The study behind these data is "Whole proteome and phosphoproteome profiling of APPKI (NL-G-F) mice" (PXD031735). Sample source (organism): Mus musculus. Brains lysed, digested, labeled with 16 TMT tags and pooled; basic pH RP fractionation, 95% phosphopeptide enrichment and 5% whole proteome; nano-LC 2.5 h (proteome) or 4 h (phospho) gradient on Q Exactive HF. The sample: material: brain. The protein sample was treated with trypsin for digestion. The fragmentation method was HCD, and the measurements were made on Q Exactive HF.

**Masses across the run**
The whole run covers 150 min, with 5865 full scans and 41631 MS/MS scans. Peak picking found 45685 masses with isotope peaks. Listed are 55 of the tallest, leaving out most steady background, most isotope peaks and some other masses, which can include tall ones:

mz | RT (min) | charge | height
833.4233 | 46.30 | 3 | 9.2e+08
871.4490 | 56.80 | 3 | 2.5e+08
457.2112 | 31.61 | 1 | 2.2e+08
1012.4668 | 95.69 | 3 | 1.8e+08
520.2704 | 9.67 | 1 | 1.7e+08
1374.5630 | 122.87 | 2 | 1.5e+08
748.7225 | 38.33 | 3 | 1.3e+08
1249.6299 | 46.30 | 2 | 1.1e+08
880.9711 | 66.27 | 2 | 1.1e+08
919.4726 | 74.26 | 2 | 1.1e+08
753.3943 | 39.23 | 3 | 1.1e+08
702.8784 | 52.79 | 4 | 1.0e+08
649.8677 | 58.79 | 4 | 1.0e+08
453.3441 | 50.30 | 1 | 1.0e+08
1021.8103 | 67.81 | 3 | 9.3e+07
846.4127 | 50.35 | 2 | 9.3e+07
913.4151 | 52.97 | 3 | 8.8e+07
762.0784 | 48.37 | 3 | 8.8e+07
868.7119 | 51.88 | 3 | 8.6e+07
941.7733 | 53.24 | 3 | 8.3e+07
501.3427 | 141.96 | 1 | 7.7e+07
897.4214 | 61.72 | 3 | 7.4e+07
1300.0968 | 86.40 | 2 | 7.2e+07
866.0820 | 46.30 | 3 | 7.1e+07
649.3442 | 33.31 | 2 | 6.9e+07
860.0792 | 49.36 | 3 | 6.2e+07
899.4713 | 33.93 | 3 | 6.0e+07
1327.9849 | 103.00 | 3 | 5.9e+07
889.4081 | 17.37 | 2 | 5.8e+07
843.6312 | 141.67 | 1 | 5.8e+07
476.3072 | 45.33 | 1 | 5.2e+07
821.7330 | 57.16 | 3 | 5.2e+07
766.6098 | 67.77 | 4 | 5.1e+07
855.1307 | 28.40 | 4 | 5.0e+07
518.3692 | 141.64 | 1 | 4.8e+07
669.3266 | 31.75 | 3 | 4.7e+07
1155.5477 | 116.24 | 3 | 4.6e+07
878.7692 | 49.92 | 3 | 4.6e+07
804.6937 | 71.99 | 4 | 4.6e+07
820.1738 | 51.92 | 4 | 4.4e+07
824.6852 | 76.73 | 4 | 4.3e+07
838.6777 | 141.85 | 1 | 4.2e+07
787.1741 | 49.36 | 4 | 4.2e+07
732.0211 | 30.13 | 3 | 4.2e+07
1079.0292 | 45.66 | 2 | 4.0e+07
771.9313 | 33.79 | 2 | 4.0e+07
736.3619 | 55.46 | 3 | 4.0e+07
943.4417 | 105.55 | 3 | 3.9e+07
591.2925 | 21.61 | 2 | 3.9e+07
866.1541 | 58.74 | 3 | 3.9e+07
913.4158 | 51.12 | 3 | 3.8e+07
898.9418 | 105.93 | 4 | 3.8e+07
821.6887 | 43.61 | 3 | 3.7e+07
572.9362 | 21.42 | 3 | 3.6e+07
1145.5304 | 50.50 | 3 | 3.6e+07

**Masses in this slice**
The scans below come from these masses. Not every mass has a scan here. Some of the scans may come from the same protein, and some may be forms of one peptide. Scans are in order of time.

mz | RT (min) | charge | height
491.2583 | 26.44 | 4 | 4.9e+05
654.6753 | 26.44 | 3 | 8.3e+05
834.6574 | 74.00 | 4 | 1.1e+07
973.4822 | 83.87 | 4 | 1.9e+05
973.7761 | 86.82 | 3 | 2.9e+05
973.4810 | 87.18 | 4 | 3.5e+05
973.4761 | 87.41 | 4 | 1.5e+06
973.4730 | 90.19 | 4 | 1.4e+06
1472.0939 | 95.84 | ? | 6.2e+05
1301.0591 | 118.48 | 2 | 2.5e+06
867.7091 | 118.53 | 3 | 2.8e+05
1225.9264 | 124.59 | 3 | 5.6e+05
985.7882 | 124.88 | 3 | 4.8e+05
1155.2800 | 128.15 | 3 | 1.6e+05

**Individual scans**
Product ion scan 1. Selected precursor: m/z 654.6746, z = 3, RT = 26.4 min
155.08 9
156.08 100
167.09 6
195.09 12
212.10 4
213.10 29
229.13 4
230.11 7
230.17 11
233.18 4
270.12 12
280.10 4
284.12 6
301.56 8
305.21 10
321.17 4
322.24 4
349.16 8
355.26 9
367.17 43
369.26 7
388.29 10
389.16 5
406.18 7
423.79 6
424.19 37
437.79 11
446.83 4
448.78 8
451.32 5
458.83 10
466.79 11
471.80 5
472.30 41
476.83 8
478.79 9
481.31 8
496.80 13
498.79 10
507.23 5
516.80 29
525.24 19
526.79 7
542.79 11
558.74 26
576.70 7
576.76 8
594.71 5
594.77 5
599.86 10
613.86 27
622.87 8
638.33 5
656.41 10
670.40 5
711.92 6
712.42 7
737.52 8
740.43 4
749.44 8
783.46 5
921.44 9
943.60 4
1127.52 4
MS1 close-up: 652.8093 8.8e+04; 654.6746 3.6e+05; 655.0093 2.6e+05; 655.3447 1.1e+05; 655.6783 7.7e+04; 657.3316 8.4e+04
Candidate: (+304.21)-K(+304.21)HS(+79.97)PGEITGPGGH [99%]
Fragment assignments:
155.08  internal-PG
156.08  y_1
195.09  y_2-18
212.10  internal-GPG
213.10  y_2
270.12  y_3
284.12  internal-PGE
305.21  cleaved tag
349.16  y_4-18
367.17  y_4
369.26  b_1^2
424.19  y_5
437.79  b_2^2
472.30  b_3-98^2
507.23  y_6-18
525.24  y_6
613.86  b_6-98^2
638.33  y_7
670.40  b_7-98^2
737.52  b_1
749.44  b_9-98^2
921.44  y_10
943.60  b_3-98
1127.52  y_12-98

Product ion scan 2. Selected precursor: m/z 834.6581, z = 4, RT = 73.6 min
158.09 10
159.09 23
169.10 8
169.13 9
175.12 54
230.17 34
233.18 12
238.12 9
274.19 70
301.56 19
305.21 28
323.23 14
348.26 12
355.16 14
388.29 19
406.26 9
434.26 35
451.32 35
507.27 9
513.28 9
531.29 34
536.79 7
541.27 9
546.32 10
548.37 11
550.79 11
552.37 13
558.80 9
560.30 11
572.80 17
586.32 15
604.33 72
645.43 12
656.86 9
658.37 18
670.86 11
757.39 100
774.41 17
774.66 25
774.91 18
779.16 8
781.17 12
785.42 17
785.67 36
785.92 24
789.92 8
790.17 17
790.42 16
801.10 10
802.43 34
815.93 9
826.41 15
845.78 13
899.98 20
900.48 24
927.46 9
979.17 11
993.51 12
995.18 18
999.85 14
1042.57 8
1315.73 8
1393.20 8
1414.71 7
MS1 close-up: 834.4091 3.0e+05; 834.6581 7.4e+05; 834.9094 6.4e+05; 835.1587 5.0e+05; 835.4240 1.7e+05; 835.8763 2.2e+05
Candidate: (+304.21)-ETS(+79.97)PTRGEPVPAWEGK(+304.21)S(+79.97)PEQEVR with an M+1 precursor [80%]; or (+304.21)-ET(+79.97)SPTRGEPVPAWEGK(+304.21)S(+79.97)PEQEVR with an M+1 precursor [10%]
These differ only in where the modification sits.
Fragment assignments, taking the likeliest candidate:
158.09  y_1-17
159.09  Imm-W
169.10  internal-PA
175.12  y_1
274.19  y_2
305.21  cleaved tag
355.16  internal-PEQ
406.26  a_1
434.26  b_1
513.28  y_4-18
531.29  y_4
541.27  internal-PTRGE
572.80  b_8-98^2
604.33  b_3-98
658.37  y_9-98^2
670.86  b_10-98^2
757.39  y_6
802.43  b_5-98
815.93  y_11-98^2
826.41  y_7-98
899.98  y_13-98^2
900.48  y_13-98^2 isotope
1315.73  y_9-98

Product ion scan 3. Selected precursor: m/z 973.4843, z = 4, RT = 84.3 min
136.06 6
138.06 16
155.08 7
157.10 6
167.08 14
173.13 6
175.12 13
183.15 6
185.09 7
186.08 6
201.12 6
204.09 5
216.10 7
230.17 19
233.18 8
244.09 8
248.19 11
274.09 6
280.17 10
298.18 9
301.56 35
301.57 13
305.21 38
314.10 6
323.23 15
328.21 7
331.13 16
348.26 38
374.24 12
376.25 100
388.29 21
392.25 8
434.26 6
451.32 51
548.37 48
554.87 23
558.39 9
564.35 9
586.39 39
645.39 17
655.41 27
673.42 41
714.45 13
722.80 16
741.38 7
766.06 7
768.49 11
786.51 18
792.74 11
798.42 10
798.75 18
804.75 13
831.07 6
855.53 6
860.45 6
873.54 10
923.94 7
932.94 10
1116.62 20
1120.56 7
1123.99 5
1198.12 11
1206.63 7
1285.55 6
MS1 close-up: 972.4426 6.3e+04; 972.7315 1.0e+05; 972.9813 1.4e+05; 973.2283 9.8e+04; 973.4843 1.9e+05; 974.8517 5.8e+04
Candidate: (+304.21)-APISLSQDPS(+79.97)PPLNGSTTSC(+57.02)GPDRRTPS(+79.97)PK(+304.21) with an M+2 precursor [45%]; or (+304.21)-APISLSQDPSPPLNGSTTS(+79.97)C(+57.02)GPDRRTPS(+79.97)PK(+304.21) with an M+2 precursor [10%]; or (+304.21)-APISLSQDPSPPLNGS(+79.97)TTSC(+57.02)GPDRRTPS(+79.97)PK(+304.21) with an M+2 precursor [10%]; or (+304.21)-APISLSQDPSPPLNGSTTSC(+57.02)GPDRRT(+79.97)PS(+79.97)PK(+304.21) with an M+2 precursor [5%]; or anything else [30%]
These differ only in where the modification sits.
Fragment assignments, taking the likeliest candidate:
155.08  internal-GP
173.13  internal-IS-28
201.12  internal-IS
216.10  internal-SQ
244.09  internal-QD
280.17  internal-PIS-18
298.18  internal-PIS
305.21  cleaved tag
331.13  internal-SQD
348.26  a_1
376.25  b_1
451.32  y_1
548.37  y_2
558.39  a_3
564.35  y_7-98^2
586.39  b_3
655.41  b_4-18
673.42  b_4
714.45  y_4-98
768.49  b_5-18
786.51  b_5
855.53  b_6-18
873.54  b_6
1116.62  b_8

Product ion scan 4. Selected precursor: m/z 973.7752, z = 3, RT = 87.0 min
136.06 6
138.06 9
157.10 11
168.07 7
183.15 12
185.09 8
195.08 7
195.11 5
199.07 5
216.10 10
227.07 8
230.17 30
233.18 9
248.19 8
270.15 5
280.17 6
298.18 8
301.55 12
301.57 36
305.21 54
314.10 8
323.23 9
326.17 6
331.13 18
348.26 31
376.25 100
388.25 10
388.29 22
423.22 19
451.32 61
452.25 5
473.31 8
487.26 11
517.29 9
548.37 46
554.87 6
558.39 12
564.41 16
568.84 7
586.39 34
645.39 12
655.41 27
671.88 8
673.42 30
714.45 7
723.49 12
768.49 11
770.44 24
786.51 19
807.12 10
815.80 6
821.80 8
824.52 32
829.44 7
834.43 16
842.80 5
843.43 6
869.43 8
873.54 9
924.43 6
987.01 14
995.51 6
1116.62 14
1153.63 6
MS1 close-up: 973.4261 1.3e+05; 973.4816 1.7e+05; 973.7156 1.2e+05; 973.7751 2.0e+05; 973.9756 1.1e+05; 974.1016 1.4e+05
Candidate: (+304.21)-APISLSQDPS(+79.97)PPLNGS(+79.97)TTSC(+57.02)GPDR with an M+1 precursor [15%]; or (+304.21)-APISLSQDPSPPLNGS(+79.97)T(+79.97)TSC(+57.02)GPDR with an M+1 precursor [10%]; or (+304.21)-APISLSQDPSPPLNGS(+79.97)TTS(+79.97)C(+57.02)GPDR with an M+1 precursor [10%]; or (+304.21)-APISLSQDPSPPLNGSTT(+79.97)S(+79.97)C(+57.02)GPDR with an M+1 precursor [5%]; or anything else [60%]
These differ only in where the modification sits.
Fragment assignments, taking the likeliest candidate:
280.17  internal-PIS-18
298.18  internal-PIS
305.21  cleaved tag
331.13  internal-SQD
348.26  a_1
376.25  b_1
473.31  b_2
558.39  a_3
586.39  b_3
655.41  b_4-18
673.42  b_4
768.49  b_5-18
786.51  b_5
873.54  b_6
1116.62  b_8

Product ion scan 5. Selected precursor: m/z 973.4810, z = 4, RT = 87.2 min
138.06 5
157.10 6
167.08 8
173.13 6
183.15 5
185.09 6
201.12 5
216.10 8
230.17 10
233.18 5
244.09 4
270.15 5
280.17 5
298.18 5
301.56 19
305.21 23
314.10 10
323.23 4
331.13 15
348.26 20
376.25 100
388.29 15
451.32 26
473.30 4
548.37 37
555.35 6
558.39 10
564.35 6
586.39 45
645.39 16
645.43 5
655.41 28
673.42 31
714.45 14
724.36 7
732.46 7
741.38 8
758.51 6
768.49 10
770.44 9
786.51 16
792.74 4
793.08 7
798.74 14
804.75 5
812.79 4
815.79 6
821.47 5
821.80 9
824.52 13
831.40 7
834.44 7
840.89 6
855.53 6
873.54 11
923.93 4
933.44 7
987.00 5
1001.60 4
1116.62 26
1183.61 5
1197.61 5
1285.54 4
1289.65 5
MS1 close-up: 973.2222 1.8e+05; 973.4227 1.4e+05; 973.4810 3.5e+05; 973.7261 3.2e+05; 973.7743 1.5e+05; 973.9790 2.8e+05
Candidate: (+304.21)-APISLSQDPS(+79.97)PPLNGSTTSC(+57.02)GPDRRT(+79.97)PSPK(+304.21) with an M+2 precursor [30%]; or (+304.21)-APISLSQDPS(+79.97)PPLNGSTTSC(+57.02)GPDRRTPS(+79.97)PK(+304.21) with an M+2 precursor [15%]; or (+304.21)-APISLSQDPSPPLNGSTTS(+79.97)C(+57.02)GPDRRT(+79.97)PSPK(+304.21) with an M+2 precursor [5%]; or (+304.21)-APISLSQDPSPPLNGS(+79.97)TTSC(+57.02)GPDRRT(+79.97)PSPK(+304.21) with an M+2 precursor [5%]; or anything else [45%]
These differ only in where the modification sits.
Fragment assignments, taking the likeliest candidate:
157.10  internal-PS-28
167.08  internal-PS-18
173.13  internal-IS-28
185.09  internal-PS
201.12  internal-IS
216.10  internal-SQ
244.09  internal-QD
280.17  internal-PIS-18
298.18  internal-PIS
305.21  cleaved tag
331.13  internal-SQD
348.26  a_1
376.25  b_1
451.32  y_1
473.30  b_2
548.37  y_2
558.39  a_3
564.35  y_7-98^2
586.39  b_3
645.43  a_4
655.41  b_4-18
673.42  b_4
714.45  y_4-18
732.46  y_4
758.51  a_5
768.49  b_5-18
786.51  b_5
855.53  b_6-18
873.54  b_6
1001.60  b_7
1116.62  b_8

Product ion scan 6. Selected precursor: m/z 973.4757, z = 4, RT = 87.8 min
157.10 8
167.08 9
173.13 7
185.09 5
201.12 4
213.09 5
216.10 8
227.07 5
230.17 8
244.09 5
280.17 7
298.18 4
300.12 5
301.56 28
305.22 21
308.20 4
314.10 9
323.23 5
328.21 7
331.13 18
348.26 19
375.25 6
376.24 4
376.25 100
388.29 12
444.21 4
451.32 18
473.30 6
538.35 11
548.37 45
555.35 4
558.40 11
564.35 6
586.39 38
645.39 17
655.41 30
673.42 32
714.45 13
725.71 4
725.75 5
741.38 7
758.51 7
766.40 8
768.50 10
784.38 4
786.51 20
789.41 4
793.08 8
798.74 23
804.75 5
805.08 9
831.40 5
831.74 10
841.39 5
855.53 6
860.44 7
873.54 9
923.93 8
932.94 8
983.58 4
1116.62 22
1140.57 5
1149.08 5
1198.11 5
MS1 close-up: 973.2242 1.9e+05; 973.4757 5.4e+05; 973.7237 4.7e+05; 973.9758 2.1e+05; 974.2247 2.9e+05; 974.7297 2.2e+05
Candidate: (+304.21)-APISLSQDPS(+79.97)PPLNGSTTSC(+57.02)GPDRRTPS(+79.97)PK(+304.21) with an M+2 precursor [45%]; or (+304.21)-APISLSQDPSPPLNGS(+79.97)TTSC(+57.02)GPDRRTPS(+79.97)PK(+304.21) with an M+2 precursor [10%]; or (+304.21)-APISLSQDPSPPLNGSTTS(+79.97)C(+57.02)GPDRRTPS(+79.97)PK(+304.21) with an M+2 precursor [5%]; or (+304.21)-APISLSQDPS(+79.97)PPLNGSTTSC(+57.02)GPDRRT(+79.97)PSPK(+304.21) with an M+2 precursor [5%]; or anything else [35%]
These differ only in where the modification sits.
Fragment assignments, taking the likeliest candidate:
173.13  internal-IS-28
185.09  internal-DP-28
201.12  internal-IS
213.09  internal-DP
216.10  internal-SQ
244.09  internal-QD
280.17  internal-PIS-18
298.18  internal-PIS
305.22  cleaved tag
308.20  internal-PPL
331.13  internal-SQD
348.26  a_1
376.25  b_1
444.21  internal-LSQD
451.32  y_1
473.30  b_2
548.37  y_2
558.40  a_3
564.35  y_7-98^2
586.39  b_3
655.41  b_4-18
673.42  b_4
714.45  y_4-98
758.51  a_5
768.50  b_5-18
786.51  b_5
855.53  b_6-18
873.54  b_6
983.58  b_7-18
1116.62  b_8

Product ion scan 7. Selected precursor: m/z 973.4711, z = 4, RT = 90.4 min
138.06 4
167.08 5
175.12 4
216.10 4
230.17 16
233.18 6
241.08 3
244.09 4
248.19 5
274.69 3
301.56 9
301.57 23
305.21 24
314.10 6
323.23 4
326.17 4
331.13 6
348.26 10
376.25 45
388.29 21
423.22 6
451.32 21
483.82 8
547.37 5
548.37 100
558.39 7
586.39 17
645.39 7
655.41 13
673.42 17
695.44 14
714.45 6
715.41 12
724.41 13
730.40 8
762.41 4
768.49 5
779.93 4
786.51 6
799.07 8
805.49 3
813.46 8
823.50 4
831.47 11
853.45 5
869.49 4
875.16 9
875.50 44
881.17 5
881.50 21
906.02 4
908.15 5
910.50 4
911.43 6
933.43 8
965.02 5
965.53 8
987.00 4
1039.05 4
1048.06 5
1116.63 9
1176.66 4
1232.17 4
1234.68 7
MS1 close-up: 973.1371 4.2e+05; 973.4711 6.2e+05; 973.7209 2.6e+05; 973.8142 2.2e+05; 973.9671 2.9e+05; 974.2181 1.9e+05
Candidate: (+304.21)-APISLSQDPS(+79.97)PPLN(+0.98)GS(+79.97)TTSC(+57.02)GPDRRTPSPK(+304.21) with an M+1 precursor [20%]; or (+304.21)-APISLSQDPS(+79.97)PPLNGSTTSC(+57.02)GPDRRTPS(+79.97)PK(+304.21) with an M+2 precursor [15%]; or (+304.21)-APISLSQDPSPPLNGSTTSC(+57.02)GPDRRT(+79.97)PS(+79.97)PK(+304.21) with an M+2 precursor [10%]; or anything else [55%]
Fragment assignments, taking the likeliest candidate:
274.69  y_2^2
305.21  cleaved tag
326.17  internal-PLN(+0.98)
331.13  internal-SQD
348.26  a_1
376.25  b_1
423.22  internal-PPLN(+0.98)
451.32  y_1
548.37  y_2
558.39  a_3
586.39  b_3
655.41  b_4-18
673.42  b_4
714.45  y_4-18
768.49  b_5-18
786.51  b_5
1116.63  b_8

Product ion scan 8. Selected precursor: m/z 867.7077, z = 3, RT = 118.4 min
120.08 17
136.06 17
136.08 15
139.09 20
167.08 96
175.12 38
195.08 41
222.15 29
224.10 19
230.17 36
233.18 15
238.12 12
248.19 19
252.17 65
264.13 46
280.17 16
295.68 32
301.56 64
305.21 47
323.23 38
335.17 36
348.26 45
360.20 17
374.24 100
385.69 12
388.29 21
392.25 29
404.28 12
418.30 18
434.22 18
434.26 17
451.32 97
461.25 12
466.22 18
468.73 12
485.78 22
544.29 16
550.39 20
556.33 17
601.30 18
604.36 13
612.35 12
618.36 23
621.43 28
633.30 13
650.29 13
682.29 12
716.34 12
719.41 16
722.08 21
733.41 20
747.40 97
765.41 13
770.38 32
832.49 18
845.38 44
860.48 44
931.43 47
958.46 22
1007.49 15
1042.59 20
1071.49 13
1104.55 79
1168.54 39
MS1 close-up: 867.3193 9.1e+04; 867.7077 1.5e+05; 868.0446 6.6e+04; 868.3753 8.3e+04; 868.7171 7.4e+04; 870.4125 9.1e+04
Candidate: (+304.21)-S(+79.97)PFEIIS(+79.97)PPAS(+79.97)PPEM(+15.99)TGQR [90%]
Fragment assignments:
120.08  Imm-F
175.12  y_1
305.21  cleaved tag
360.20  y_3
434.22  y_8-64^2
461.25  y_4
466.22  y_8^2
544.29  y_5-64
618.36  b_3-98
633.30  y_12-98^2
650.29  y_12-64^2
682.29  y_12^2
716.34  b_3
747.40  b_4-98
770.38  y_7-64
845.38  b_4
860.48  b_5-98
931.43  y_8
958.46  b_5
1071.49  y_10-98
1168.54  y_11-98

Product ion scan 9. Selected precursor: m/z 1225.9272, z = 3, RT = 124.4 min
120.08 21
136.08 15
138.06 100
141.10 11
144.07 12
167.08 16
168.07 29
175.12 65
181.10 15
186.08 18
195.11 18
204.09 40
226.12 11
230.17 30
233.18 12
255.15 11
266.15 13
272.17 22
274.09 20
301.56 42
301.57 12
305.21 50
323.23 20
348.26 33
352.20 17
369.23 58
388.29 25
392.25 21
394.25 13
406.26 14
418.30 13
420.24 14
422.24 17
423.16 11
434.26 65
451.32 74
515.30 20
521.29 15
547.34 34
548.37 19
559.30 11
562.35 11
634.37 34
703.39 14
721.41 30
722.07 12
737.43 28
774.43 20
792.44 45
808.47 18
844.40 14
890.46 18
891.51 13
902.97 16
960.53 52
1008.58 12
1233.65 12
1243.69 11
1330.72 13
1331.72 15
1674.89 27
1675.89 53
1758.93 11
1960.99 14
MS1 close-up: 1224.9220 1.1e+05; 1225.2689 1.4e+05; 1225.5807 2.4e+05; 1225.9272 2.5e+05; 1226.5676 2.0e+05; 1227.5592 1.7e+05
Candidate: (+304.21)-ELSSAVS(+79.97)PPNLHSDT(+79.97)PTFSYASLAGPTIPPR with an M+2 precursor [60%]; or (+304.21)-ELSSAVS(+79.97)PPNLHS(+79.97)DTPTFSYASLAGPTIPPR with an M+2 precursor [25%]; or anything else [15%]
These differ only in where the modification sits.
Fragment assignments, taking the likeliest candidate:
120.08  Imm-F
136.08  Imm-Y
175.12  y_1
226.12  internal-AGP
255.15  y_2-17
272.17  y_2
305.21  cleaved tag
352.20  y_3-17
369.23  y_3
406.26  a_1
422.24  internal-PPNL
434.26  b_1
547.34  b_2
559.30  internal-PPNLH
634.37  b_3
703.39  b_4-18
721.41  b_4
737.43  y_7
774.43  b_5-18
792.44  b_5
808.47  y_8
891.51  b_6
960.53  b_7-98
1008.58  y_10
1674.89  y_16
1675.89  y_16 isotope

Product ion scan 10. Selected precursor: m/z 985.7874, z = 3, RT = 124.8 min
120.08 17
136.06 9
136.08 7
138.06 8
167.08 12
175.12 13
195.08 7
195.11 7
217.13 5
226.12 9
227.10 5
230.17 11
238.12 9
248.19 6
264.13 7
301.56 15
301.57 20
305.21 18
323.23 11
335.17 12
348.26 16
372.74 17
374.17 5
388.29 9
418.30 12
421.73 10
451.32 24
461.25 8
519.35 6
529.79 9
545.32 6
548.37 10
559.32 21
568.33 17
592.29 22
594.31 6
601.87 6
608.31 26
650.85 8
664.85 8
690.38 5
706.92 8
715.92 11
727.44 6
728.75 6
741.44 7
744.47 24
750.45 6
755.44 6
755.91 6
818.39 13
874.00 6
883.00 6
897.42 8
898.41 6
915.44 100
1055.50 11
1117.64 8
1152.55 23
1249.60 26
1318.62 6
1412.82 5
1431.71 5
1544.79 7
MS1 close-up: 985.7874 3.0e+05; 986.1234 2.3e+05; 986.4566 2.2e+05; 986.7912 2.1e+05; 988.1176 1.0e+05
Candidate: (+304.21)-LTRS(+79.97)PFEIIS(+79.97)PPAS(+79.97)PPEMTGQR [98%]
Fragment assignments:
120.08  Imm-F
175.12  y_1
195.11  internal-PP
227.10  internal-PE
305.21  cleaved tag
372.74  b_4-98^2
374.17  internal-PFE
418.30  b_1
421.73  b_4^2
461.25  y_4
519.35  b_2
559.32  b_7-98^2
592.29  y_5
608.31  b_7^2
664.85  b_8^2
744.47  b_4-98
755.91  b_10-98^2
818.39  y_7
897.42  y_8-18
898.41  y_8-17
915.44  y_8
1055.50  y_10-98
1117.64  b_7-98
1152.55  y_11-98
1249.60  y_12-98

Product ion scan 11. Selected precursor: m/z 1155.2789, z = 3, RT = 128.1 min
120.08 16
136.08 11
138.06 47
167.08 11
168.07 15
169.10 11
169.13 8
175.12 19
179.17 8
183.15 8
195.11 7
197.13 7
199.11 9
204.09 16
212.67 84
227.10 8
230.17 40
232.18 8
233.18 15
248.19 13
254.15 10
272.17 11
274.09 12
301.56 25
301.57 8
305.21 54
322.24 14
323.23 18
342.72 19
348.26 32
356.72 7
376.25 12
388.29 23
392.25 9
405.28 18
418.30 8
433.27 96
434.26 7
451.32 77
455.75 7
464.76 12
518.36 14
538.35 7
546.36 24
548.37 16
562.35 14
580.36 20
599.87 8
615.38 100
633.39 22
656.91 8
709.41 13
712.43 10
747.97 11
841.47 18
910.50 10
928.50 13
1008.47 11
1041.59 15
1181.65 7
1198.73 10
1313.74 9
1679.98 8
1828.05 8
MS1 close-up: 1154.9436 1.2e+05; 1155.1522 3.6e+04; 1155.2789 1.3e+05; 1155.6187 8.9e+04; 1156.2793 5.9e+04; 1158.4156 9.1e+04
Candidate: (+304.21)-QLS(+79.97)PESLGTLQFGELS(+79.97)LGK(+304.21)EEK(+304.21) with an M+1 precursor [50%]; or (+304.21)-QLS(+79.97)PESLGT(+79.97)LQFGELSLGK(+304.21)EEK(+304.21) with an M+1 precursor [40%]
These differ only in where the modification sits.
Fragment assignments, taking the likeliest candidate:
120.08  Imm-F
305.21  cleaved tag
405.28  a_1
433.27  b_1
451.32  y_1
518.36  a_2
546.36  b_2
562.35  y_2-18
580.36  y_2
599.87  y_5^2
615.38  b_3-98
709.41  y_3
712.43  b_4-98
841.47  b_5-98
928.50  b_6-98
1008.47  b_6-18
1041.59  b_7-98
1198.73  y_5
1679.98  y_10-98

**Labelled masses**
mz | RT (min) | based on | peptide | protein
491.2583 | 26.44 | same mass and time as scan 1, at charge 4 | (+304.21)-K(+304.21)HS(+79.97)PGEITGPGGH | Map1a
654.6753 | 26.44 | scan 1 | (+304.21)-K(+304.21)HS(+79.97)PGEITGPGGH | Map1a
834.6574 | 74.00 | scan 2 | (+304.21)-ETS(+79.97)PTRGEPVPAWEGK(+304.21)S(+79.97)PEQEVR with an M+1 precursor (site uncertain) | Map1a
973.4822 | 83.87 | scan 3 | (+304.21)-APISLSQDPS(+79.97)PPLNGSTTSC(+57.02)GPDRRTPS(+79.97)PK(+304.21) with an M+2 precursor (only a guess) | Map1a, if the peptide is right
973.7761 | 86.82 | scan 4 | (+304.21)-APISLSQDPS(+79.97)PPLNGS(+79.97)TTSC(+57.02)GPDR with an M+1 precursor (only a guess) | Map1a, if the peptide is right
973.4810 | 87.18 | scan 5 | (+304.21)-APISLSQDPS(+79.97)PPLNGSTTSC(+57.02)GPDRRT(+79.97)PSPK(+304.21) with an M+2 precursor (only a guess) | Map1a, if the peptide is right
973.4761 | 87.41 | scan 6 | (+304.21)-APISLSQDPS(+79.97)PPLNGSTTSC(+57.02)GPDRRTPS(+79.97)PK(+304.21) with an M+2 precursor (only a guess) | Map1a, if the peptide is right
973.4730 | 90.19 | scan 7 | (+304.21)-APISLSQDPS(+79.97)PPLN(+0.98)GS(+79.97)TTSC(+57.02)GPDRRTPSPK(+304.21) with an M+1 precursor (only a guess) | Map1a, if the peptide is right
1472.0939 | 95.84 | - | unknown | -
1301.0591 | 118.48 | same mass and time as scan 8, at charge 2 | (+304.21)-S(+79.97)PFEIIS(+79.97)PPAS(+79.97)PPEM(+15.99)TGQR | Map1a
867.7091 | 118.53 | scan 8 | (+304.21)-S(+79.97)PFEIIS(+79.97)PPAS(+79.97)PPEM(+15.99)TGQR | Map1a
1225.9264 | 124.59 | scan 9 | (+304.21)-ELSSAVS(+79.97)PPNLHSDT(+79.97)PTFSYASLAGPTIPPR with an M+2 precursor (site uncertain) | Map1a
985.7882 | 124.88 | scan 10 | (+304.21)-LTRS(+79.97)PFEIIS(+79.97)PPAS(+79.97)PPEMTGQR | Map1a
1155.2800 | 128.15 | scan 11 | (+304.21)-QLS(+79.97)PESLGTLQFGELS(+79.97)LGK(+304.21)EEK(+304.21) with an M+1 precursor (site uncertain) | Map1a

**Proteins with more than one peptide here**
- Scans 1, 2, 8, 9, 10 and 11: 6 peptides of Microtubule-associated protein 1A (Map1a, Q9QYR6). These scans cover residues 1203-1224, 1287-1299, 1632-1654, 1759-1780 and 1987-2017 of its 2776 residues. Scans 3, 4, 5, 6 and 7 may belong here too.